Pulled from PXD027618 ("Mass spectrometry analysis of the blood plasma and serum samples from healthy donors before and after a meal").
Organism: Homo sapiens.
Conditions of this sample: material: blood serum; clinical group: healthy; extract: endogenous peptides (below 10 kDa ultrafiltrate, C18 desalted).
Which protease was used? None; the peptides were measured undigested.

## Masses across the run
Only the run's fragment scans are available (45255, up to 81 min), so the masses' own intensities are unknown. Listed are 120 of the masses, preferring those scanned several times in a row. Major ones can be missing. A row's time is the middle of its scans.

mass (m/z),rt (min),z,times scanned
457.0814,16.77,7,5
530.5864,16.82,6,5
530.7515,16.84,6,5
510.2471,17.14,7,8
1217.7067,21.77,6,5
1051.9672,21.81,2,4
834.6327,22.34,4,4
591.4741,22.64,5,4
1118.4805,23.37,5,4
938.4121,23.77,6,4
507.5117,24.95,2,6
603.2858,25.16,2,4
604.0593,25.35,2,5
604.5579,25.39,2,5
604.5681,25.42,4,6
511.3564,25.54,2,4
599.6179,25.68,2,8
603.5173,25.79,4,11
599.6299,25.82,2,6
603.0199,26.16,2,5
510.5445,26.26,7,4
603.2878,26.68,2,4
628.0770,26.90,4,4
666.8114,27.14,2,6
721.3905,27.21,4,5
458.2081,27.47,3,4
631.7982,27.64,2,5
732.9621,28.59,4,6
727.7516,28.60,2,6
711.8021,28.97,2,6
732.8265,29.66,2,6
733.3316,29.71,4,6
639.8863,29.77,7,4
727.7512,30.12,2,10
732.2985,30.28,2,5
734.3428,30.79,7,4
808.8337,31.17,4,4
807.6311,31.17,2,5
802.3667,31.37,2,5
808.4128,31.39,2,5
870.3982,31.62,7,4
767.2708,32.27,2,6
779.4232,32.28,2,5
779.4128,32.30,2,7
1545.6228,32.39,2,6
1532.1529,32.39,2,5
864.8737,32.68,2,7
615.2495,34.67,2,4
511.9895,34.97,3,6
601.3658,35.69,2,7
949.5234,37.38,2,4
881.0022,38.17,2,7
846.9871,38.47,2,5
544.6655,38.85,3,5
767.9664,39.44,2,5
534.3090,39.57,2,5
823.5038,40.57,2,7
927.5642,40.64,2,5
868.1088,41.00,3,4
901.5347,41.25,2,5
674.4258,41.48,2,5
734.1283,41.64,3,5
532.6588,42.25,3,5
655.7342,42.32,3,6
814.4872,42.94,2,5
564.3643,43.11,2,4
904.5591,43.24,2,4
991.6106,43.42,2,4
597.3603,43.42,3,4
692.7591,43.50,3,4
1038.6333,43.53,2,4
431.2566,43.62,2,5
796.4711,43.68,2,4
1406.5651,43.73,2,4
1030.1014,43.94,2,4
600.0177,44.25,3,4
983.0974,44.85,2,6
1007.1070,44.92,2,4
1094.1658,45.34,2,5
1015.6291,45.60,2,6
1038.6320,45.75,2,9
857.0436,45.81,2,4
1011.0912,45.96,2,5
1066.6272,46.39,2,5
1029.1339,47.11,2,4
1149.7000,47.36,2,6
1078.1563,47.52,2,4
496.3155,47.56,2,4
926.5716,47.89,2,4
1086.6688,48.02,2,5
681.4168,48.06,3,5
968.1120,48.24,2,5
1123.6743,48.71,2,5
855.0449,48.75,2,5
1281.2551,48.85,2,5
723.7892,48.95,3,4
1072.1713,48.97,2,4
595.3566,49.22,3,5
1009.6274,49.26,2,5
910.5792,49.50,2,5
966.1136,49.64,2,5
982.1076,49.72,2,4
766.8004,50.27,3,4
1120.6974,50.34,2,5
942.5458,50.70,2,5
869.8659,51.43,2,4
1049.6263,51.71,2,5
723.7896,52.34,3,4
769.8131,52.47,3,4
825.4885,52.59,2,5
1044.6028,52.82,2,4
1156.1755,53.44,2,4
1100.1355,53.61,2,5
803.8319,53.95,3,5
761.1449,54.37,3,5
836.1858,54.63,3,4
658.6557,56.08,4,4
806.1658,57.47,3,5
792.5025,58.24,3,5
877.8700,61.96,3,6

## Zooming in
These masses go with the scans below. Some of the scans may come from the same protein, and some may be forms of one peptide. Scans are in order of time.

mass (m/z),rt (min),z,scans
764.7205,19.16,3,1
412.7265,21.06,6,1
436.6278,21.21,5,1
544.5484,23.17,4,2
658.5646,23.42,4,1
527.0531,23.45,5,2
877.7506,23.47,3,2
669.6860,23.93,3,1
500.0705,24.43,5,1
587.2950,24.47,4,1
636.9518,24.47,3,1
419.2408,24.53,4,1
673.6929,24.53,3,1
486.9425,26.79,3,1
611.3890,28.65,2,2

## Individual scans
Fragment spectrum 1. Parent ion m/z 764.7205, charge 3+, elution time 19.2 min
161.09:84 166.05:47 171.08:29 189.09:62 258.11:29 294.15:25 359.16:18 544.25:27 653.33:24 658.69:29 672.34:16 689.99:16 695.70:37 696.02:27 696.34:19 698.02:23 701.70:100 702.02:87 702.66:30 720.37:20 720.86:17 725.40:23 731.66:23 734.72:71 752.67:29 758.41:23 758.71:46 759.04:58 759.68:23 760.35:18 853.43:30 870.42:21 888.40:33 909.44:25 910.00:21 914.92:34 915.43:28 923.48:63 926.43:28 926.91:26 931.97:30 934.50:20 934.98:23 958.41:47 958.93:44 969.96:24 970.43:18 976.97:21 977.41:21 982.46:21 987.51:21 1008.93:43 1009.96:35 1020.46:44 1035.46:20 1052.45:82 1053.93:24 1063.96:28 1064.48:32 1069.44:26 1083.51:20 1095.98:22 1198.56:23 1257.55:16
Interpretation: AESHKDLGKKDTETVYSEVR (confidence 0.90)
From: Platelet endothelial cell adhesion molecule (PECAM1, P16284)
Explained peaks:
653.33 → y5+
853.43 → y7+
982.46 → y8+
1083.51 → y9+
1198.56 → y10+
870.42 → y15++
934.50 → y16++
698.02 → y18+++
720.37 → b13++
1009.96 → b18++
758.71 → parent-H2O+++
759.04 → parent-NH3+++

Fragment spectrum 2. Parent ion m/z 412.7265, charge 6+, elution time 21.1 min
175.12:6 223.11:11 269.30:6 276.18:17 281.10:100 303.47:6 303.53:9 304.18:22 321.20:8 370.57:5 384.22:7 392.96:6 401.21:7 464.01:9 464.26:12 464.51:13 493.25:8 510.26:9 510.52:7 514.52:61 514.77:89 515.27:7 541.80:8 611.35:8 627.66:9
Interpretation: RFISDQSRRKDLSDRPLPER (confidence 0.90)
From: Spexin (SPX, Q9BT56)
Explained peaks:
175.12 → y1+
401.21 → y3+
611.35 → y5+
384.22 → y6++
541.80 → y9++
304.18 → b2+
276.18 → a2+

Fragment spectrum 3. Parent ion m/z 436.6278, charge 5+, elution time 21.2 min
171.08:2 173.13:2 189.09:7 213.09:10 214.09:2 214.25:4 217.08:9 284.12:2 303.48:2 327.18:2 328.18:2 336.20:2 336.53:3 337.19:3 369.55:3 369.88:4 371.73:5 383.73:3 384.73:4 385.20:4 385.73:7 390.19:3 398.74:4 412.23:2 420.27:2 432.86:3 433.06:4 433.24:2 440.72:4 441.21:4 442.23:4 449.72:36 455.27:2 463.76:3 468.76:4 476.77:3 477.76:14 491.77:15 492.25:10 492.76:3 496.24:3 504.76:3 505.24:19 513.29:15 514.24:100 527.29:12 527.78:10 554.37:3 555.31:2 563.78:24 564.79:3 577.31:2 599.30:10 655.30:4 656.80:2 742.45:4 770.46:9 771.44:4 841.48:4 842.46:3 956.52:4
Interpretation: SEVRKAVPDAVESRYSRTE (confidence 0.99)
From: Platelet endothelial cell adhesion molecule (PECAM1, P16284)
Explained peaks:
492.25 → y4+
655.30 → y5+
449.72 → y7++
514.24 → y8++
563.78 → y9++
599.30 → y10++
656.80 → y11++
217.08 → b2+
336.20 → b6++
770.46 → b7+
385.73 → b7++
491.77 → b9++
328.18 → b9+++
527.29 → b10++
440.72 → y7-H2O++
441.21 → y7-NH3++
505.24 → y8-H2O++
327.18 → b6-H2O++
189.09 → a2+
742.45 → a7+
213.09 → int PD
284.12 → int PDA

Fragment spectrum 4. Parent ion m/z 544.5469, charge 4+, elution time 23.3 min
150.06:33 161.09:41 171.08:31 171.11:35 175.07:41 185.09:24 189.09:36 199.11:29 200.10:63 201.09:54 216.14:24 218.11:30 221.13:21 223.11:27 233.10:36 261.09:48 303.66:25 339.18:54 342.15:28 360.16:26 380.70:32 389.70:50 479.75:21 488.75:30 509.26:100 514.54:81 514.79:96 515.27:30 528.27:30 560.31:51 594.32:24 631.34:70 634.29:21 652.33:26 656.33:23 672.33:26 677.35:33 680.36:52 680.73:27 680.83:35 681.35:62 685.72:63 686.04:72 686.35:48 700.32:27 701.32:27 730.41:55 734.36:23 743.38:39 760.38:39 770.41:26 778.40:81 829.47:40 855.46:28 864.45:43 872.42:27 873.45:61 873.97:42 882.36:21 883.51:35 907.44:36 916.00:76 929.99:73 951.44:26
Interpretation: RHSQPATPTPLQSRTSIVQA (confidence 0.90)
From: PDZ and LIM domain protein 7 (PDLIM7, Q9NR12)
Explained peaks:
218.11 → y2+
509.26 → b4+
303.66 → b5++
677.35 → b6+
339.18 → b6++
778.40 → b7+
389.70 → b7++
488.75 → b9++
873.45 → b16++
929.99 → b17++
200.10 → y2-H2O+
201.09 → y2-NH3+
760.38 → b7-H2O+
380.70 → b7-H2O++
479.75 → b9-H2O++
528.27 → b10-H2O++
770.41 → b14-H2O++
864.45 → b16-H2O++

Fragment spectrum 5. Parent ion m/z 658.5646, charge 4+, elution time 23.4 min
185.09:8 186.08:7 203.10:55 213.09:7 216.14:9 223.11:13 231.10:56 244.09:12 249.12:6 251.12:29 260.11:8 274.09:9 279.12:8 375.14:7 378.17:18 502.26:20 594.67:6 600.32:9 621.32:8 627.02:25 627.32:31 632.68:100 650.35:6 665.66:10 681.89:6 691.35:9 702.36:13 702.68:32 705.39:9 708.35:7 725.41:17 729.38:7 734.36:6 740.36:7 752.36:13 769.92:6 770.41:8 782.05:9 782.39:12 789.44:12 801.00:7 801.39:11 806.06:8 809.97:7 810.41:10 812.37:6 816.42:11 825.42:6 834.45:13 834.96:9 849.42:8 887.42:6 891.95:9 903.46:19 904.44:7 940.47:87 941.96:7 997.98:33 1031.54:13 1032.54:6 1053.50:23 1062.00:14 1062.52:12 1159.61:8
Interpretation: TEFMQDPDEEHLKKSSQVPRTE (confidence 0.99)
From: PDZ and LIM domain protein 7 (PDLIM7, Q9NR12)
Explained peaks:
203.10 → y3++
502.26 → y4+
729.38 → y6+
816.42 → y7+
903.46 → y8+
1031.54 → y9+
1159.61 → y10+
705.39 → y12++
769.92 → y13++
834.45 → y14++
891.95 → y15++
940.47 → y16++
627.32 → y16+++
997.98 → y17++
665.66 → y17+++
1062.00 → y18++
708.35 → y18+++
231.10 → b2+
378.17 → b3+
825.42 → y14-H2O++
1053.50 → y18-NH3++
213.09 → b2-H2O+
216.14 → int KS
244.09 → int QD
251.12 → int FM-CO
260.11 → int MQ
279.12 → int FM
375.14 → int MQD
1032.54 → y9+ iso1
1062.52 → y18++ iso1

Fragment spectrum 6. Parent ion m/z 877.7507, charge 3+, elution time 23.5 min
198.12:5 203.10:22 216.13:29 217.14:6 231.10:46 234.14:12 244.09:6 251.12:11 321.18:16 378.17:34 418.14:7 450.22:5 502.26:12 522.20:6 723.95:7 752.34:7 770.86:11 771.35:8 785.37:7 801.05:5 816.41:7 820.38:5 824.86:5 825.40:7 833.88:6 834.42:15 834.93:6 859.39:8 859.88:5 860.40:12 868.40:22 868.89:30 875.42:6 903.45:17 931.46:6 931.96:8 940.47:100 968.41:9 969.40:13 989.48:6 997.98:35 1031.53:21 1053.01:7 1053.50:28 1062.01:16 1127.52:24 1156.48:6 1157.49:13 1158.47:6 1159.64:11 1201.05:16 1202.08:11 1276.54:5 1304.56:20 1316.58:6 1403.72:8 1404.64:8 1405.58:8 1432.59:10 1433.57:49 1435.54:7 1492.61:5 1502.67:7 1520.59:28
The same neutral mass as scan 5, in a different charge state and at about the same time. Recurring here: that scan's y3++, y4+, y7+, y8+, y9+, y16++, y17++ and y18++.
Interpretation: TEFMQDPDEEHLKKSSQVPRTE (confidence 0.99)
From: PDZ and LIM domain protein 7 (PDLIM7, Q9NR12)
Explained peaks:
203.10 → y3++
502.26 → y4+
816.41 → y7+
903.45 → y8+
1031.53 → y9+
1159.64 → y10+
834.42 → y14++
940.47 → y16++
997.98 → y17++
1062.01 → y18++
1127.52 → y19++
1201.05 → y20++
801.05 → y20+++
231.10 → b2+
378.17 → b3+
825.40 → y14-H2O++
931.46 → y16-H2O++
931.96 → y16-NH3++
989.48 → y17-NH3++
1053.01 → y18-H2O++
1053.50 → y18-NH3++
198.12 → int KS-H2O
216.13 → int KS
244.09 → int QD
522.20 → int FMQD
217.14 → int KS iso1
834.93 → y14++ iso1
Likely interfering peptide: SSTSYNRGDSTFESKS, charge 2, m/z 876.89; its peaks: y2+ 234.14, y3+ 321.18, y4+ 450.22, b11+ 1156.48, b13+ 1432.59

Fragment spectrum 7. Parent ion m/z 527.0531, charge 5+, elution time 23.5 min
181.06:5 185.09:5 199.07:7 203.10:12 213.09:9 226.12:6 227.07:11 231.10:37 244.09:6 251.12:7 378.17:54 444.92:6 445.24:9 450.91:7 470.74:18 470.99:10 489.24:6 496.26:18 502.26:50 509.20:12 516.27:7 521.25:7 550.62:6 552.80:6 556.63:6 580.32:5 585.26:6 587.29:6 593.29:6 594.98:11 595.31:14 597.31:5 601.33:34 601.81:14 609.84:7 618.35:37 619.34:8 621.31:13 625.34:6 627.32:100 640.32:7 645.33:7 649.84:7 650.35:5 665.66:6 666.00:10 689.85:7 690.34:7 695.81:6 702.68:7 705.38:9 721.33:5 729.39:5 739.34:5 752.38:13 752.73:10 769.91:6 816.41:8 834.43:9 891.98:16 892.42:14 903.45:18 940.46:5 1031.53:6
The same neutral mass as scan 5, at another charge and at about the same time. The peaks in common include that scan's y7+, y8+, y9+, y12++, y13++, y16++, y16+++ and y17+++.
Interpretation: TEFMQDPDEEHLKKSSQVPRTE (confidence 0.99)
From: PDZ and LIM domain protein 7 (PDLIM7, Q9NR12)
Explained peaks:
203.10 → y3++
502.26 → y4+
601.33 → y5+
729.39 → y6+
816.41 → y7+
903.45 → y8+
1031.53 → y9+
516.27 → y9++
580.32 → y10++
705.38 → y12++
769.91 → y13++
834.43 → y14++
556.63 → y14+++
594.98 → y15+++
940.46 → y16++
627.32 → y16+++
665.66 → y17+++
231.10 → b2+
378.17 → b3+
509.20 → b4+
213.09 → b2-H2O+
244.09 → int QD
595.31 → y15+++ iso1
666.00 → y17+++ iso1

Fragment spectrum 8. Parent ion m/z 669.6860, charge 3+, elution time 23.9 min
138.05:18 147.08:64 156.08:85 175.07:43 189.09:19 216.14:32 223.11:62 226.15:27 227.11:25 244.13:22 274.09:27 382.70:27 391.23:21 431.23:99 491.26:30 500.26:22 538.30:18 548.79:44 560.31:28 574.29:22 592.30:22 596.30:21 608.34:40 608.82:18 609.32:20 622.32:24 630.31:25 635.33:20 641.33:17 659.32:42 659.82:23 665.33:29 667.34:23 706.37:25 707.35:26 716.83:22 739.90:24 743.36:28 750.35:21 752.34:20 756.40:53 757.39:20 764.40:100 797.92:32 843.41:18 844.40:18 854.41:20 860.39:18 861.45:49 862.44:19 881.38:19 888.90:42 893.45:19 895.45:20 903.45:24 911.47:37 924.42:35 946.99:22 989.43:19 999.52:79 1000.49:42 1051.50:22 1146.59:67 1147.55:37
Interpretation: SGVIARGDKDFPPAAAQVAH (confidence 0.90)
From: Death-associated protein 1 (DAP, P51397)
Explained peaks:
156.08 → y1+
227.11 → y2+
596.30 → y6+
667.34 → y7+
764.40 → y8+
382.70 → y8++
861.45 → y9+
431.23 → y9++
244.13 → b3+
756.40 → b8+
999.52 → b10+
500.26 → b10++
1146.59 → b11+
622.32 → b12++
706.37 → b14++
491.26 → b10-H2O++
216.14 → a3+
538.30 → int PAAAQV
757.39 → b8+ iso1

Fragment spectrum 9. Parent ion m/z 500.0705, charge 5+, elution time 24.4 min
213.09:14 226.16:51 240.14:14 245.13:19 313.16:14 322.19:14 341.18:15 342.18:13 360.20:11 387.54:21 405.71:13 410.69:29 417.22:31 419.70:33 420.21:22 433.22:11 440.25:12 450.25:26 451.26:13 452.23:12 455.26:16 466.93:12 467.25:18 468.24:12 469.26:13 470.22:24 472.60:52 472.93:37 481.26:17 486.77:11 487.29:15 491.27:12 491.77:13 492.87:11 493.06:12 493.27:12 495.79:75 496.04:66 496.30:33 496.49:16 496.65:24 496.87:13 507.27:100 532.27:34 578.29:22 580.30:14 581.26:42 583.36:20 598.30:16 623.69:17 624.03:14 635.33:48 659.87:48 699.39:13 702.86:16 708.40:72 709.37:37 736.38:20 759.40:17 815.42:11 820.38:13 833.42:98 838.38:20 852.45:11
Interpretation: EEKPDKEPKPPFLKPTGAGQRF (confidence 0.90)
From: FYN-binding protein 1 (FYB1, O15117)
Explained peaks:
322.19 → y2+
450.25 → y3+
507.27 → y4+
635.33 → y6+
736.38 → y7+
833.42 → y8+
417.22 → y8++
481.26 → y9++
659.87 → y12++
440.25 → y12+++
708.40 → y13++
472.60 → y13+++
433.22 → y3-NH3+
815.42 → y8-H2O+
699.39 → y13-H2O++
581.26 → b5-H2O+
838.38 → b7-H2O+
419.70 → b7-H2O++
532.27 → b9-H2O++
702.86 → b12-H2O++
759.40 → b13-H2O++
213.09 → int PD
226.16 → int KP
245.13 → int PF
341.18 → int KPD
342.18 → int PPF
455.26 → int PPFL
470.22 → int EKPD
583.36 → int PPFLK
472.93 → y13+++ iso1

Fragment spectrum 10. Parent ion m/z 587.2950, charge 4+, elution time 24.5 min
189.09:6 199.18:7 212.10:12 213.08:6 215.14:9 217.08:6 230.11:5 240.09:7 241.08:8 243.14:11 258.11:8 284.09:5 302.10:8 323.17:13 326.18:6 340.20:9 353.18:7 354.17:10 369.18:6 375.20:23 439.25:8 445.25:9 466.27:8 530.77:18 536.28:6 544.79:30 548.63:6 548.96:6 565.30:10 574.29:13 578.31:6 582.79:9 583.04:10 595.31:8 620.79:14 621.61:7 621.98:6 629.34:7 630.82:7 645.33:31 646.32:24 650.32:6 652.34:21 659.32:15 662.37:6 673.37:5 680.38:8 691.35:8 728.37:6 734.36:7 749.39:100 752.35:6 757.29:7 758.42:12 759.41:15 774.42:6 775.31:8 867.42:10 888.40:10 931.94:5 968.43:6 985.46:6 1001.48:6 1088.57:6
Interpretation: QEILESEEKGDPNKPSGFRSV (confidence 0.99)
From: PDZ and LIM domain protein 1 (PDLIM1, O00151)
Explained peaks:
565.30 → y5+
652.34 → y6+
749.39 → y7+
375.20 → y7++
439.25 → y8++
1088.57 → y10+
544.79 → y10++
630.82 → y12++
759.41 → y14++
867.42 → y16++
931.94 → y17++
621.61 → y17+++
659.32 → y18+++
258.11 → b2+
536.28 → y10-NH3++
240.09 → b2-H2O+
241.08 → b2-NH3+
353.18 → b3-H2O+
354.17 → b3-NH3+
466.27 → b4-H2O+
595.31 → b5-H2O+
620.79 → b11-H2O++
230.11 → a2+
582.79 → parent-H2O++++
583.04 → parent-NH3++++
189.09 → int ES-CO
212.10 → int PN
213.08 → int DP
215.14 → int EI-CO
217.08 → int ES
243.14 → int EI
340.20 → int PNK

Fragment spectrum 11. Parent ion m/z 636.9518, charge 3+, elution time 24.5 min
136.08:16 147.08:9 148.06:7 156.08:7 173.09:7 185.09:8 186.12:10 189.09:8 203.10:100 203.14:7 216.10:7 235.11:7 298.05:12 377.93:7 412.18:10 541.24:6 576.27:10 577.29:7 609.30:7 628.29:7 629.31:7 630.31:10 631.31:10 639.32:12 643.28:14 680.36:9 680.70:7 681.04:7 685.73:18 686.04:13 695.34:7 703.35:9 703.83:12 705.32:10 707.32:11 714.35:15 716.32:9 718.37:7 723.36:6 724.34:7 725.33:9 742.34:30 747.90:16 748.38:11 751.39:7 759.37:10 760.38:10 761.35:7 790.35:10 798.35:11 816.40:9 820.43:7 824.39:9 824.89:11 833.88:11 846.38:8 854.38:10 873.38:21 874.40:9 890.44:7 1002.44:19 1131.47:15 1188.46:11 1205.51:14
Interpretation: NEERNVMEEGKDFQPS (confidence 0.99)
From: Coatomer subunit beta' (COPB2, P35606)
Explained peaks:
203.10 → y2+
643.28 → b5+
742.34 → b6+
873.38 → b7+
1002.44 → b8+
1131.47 → b9+
1188.46 → b10+
716.32 → b12++
185.09 → y2-H2O+
703.35 → y6-H2O+
760.38 → y7-H2O+
761.35 → y7-NH3+
824.39 → y14-H2O++
724.34 → b6-H2O+
725.33 → b6-NH3+
707.32 → b12-H2O++
216.10 → a2+
714.35 → a6+
186.12 → int GK
824.89 → y14-H2O++ iso1

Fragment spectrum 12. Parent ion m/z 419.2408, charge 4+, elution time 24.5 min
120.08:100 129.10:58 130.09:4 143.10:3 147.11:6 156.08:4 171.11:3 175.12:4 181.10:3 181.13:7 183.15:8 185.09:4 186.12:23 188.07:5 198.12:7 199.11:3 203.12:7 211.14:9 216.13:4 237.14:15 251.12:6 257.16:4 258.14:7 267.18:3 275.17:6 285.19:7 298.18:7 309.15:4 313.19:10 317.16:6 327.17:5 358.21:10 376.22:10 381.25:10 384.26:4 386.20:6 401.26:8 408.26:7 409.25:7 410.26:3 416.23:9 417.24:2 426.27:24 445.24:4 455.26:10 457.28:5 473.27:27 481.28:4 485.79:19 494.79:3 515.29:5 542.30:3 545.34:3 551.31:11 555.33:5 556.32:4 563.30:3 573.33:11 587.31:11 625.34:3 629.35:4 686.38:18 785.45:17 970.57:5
Interpretation: KSPLFMGKVVNPTQK (confidence 0.99)
From: Alpha-1-antitrypsin (SERPINA1, P01009)
Explained peaks:
147.11 → y1+
275.17 → y2+
376.22 → y3+
473.27 → y4+
237.14 → y4++
587.31 → y5+
686.38 → y6+
785.45 → y7+
457.28 → y8++
970.57 → y9+
485.79 → y9++
551.31 → y10++
216.13 → b2+
313.19 → b3+
426.27 → b4+
573.33 → b5+
445.24 → b8++
494.79 → b9++
129.10 → y1-H2O+
130.09 → y1-NH3+
257.16 → y2-H2O+
258.14 → y2-NH3+
358.21 → y3-H2O+
455.26 → y4-H2O+
542.30 → y10-H2O++
198.12 → b2-H2O+
199.11 → b2-NH3+
408.26 → b4-H2O+
409.25 → b4-NH3+
555.33 → b5-H2O+
556.32 → b5-NH3+
285.19 → a3+
545.34 → a5+
183.15 → int PL-CO
185.09 → int SP
186.12 → int GK
211.14 → int PL
298.18 → int SPL
309.15 → int PTQ-H2O
317.16 → int MGK
327.17 → int PTQ
384.26 → int GKVV
416.23 → int MGKV
120.08 → imm(F)

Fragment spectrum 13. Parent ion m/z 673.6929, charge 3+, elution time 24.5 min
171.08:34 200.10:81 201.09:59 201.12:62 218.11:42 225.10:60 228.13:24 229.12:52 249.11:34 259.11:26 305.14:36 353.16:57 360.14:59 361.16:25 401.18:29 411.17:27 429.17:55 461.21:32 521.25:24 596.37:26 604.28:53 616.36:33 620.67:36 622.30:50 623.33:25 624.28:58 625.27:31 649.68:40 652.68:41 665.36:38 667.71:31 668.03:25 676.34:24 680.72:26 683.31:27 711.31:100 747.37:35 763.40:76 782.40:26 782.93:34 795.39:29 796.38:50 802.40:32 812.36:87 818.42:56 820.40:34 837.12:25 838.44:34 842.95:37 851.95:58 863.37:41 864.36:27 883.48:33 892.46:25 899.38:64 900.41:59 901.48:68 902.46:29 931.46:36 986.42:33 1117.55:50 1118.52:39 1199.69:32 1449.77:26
Relative to scan 4, the neutral mass is about 156.10 Da lighter. Recurring here: scan 4's y2+. Moved by the same mass, divided by the ion's charge: that scan's b4+ to 353.16 (b3+ here), b6+ to 521.25 (b5+ here), b7+ to 622.30 (b6+ here), b17++ to 851.95 (b16++ here).
Interpretation: HSQPATPTPLQSRTSIVQA (confidence 0.99)
From: PDZ and LIM domain protein 7 (PDLIM7, Q9NR12)
Explained peaks:
218.11 → y2+
1199.69 → y11+
225.10 → b2+
353.16 → b3+
521.25 → b5+
622.30 → b6+
820.40 → b8+
623.33 → b12++
851.95 → b16++
901.48 → b17++
200.10 → y2-H2O+
201.09 → y2-NH3+
604.28 → b6-H2O+
802.40 → b8-H2O+
900.41 → b9-NH3+
842.95 → b16-H2O++
892.46 → b17-H2O++
668.03 → parent-NH3+++

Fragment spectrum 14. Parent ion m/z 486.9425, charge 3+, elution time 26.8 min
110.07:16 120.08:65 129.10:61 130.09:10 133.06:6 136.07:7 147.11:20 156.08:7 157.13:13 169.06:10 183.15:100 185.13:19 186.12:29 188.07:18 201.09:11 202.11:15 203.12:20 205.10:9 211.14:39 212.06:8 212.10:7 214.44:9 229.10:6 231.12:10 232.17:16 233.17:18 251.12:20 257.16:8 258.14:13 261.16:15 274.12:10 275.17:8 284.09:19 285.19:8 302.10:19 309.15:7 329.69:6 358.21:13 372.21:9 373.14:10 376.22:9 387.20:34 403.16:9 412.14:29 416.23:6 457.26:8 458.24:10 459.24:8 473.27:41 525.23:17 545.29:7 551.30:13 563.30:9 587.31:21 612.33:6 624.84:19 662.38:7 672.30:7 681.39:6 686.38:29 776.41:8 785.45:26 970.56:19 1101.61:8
Against scan 12, this peptide measures about 215.13 Da lighter. Recurring here: that scan's y2+, y3+, y4+, y5+, y6+, y7+, y9+ and y10++. Shifted by that mass: that scan's b4+ to 211.14 (b2+ here), b5+ to 358.21 (b3+ here).
Interpretation: PLFMGKVVNPTQK (confidence 0.99)
From: Alpha-1-antitrypsin (SERPINA1, P01009)
Explained peaks:
147.11 → y1+
275.17 → y2+
376.22 → y3+
473.27 → y4+
587.31 → y5+
686.38 → y6+
785.45 → y7+
457.26 → y8++
970.56 → y9+
1101.61 → y10+
551.30 → y10++
624.84 → y11++
681.39 → y12++
211.14 → b2+
358.21 → b3+
129.10 → y1-H2O+
130.09 → y1-NH3+
257.16 → y2-H2O+
258.14 → y2-NH3+
183.15 → a2+
186.12 → int GK
212.10 → int NP
233.17 → int LF-CO
261.16 → int LF
285.19 → int GKV
416.23 → int MGKV
120.08 → imm(F)

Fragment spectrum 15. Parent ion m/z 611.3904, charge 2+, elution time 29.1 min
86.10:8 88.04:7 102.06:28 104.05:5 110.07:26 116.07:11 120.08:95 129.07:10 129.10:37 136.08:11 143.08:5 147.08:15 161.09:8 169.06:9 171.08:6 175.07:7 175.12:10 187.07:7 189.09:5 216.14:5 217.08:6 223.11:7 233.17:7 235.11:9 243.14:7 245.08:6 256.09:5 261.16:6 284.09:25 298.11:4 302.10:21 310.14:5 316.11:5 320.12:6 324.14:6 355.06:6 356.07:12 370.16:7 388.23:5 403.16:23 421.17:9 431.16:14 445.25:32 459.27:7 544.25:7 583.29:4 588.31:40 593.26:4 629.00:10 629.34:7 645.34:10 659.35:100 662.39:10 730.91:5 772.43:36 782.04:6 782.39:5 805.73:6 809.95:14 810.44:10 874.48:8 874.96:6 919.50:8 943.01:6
Interpretation: unassigned

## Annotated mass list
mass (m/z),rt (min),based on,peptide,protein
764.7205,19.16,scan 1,AESHKDLGKKDTETVYSEVR,PECAM1
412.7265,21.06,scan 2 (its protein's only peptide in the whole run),RFISDQSRRKDLSDRPLPER,SPX (rests on one peptide)
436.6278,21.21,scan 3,SEVRKAVPDAVESRYSRTE,PECAM1
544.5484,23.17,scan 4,RHSQPATPTPLQSRTSIVQA,PDLIM7
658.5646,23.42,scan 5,TEFMQDPDEEHLKKSSQVPRTE,PDLIM7
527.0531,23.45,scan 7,TEFMQDPDEEHLKKSSQVPRTE,PDLIM7
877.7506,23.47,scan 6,TEFMQDPDEEHLKKSSQVPRTE,PDLIM7
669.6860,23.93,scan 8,SGVIARGDKDFPPAAAQVAH,DAP
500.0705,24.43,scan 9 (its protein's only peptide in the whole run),EEKPDKEPKPPFLKPTGAGQRF,FYB1 (rests on one peptide)
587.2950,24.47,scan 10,QEILESEEKGDPNKPSGFRSV,PDLIM1
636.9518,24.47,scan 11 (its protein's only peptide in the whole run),NEERNVMEEGKDFQPS,COPB2 (rests on one peptide)
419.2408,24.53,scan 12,KSPLFMGKVVNPTQK,SERPINA1
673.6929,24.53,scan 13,HSQPATPTPLQSRTSIVQA,PDLIM7
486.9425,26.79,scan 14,PLFMGKVVNPTQK,SERPINA1
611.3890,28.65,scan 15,unassigned,-

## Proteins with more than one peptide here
- Scans 1 and 3: 2 peptides of Platelet endothelial cell adhesion molecule (PECAM1, P16284). These scans cover residues 698-732 of its 738 residues.
- Scans 4, 5, 6, 7 and 13: 3 peptides of PDZ and LIM domain protein 7 (PDLIM7, Q9NR12). These scans cover residues 176-197 and 245-264 of its 457 residues.
- Scans 12 and 14: 2 peptides of Alpha-1-antitrypsin (SERPINA1, P01009). These scans cover residues 404-418 of its 418 residues.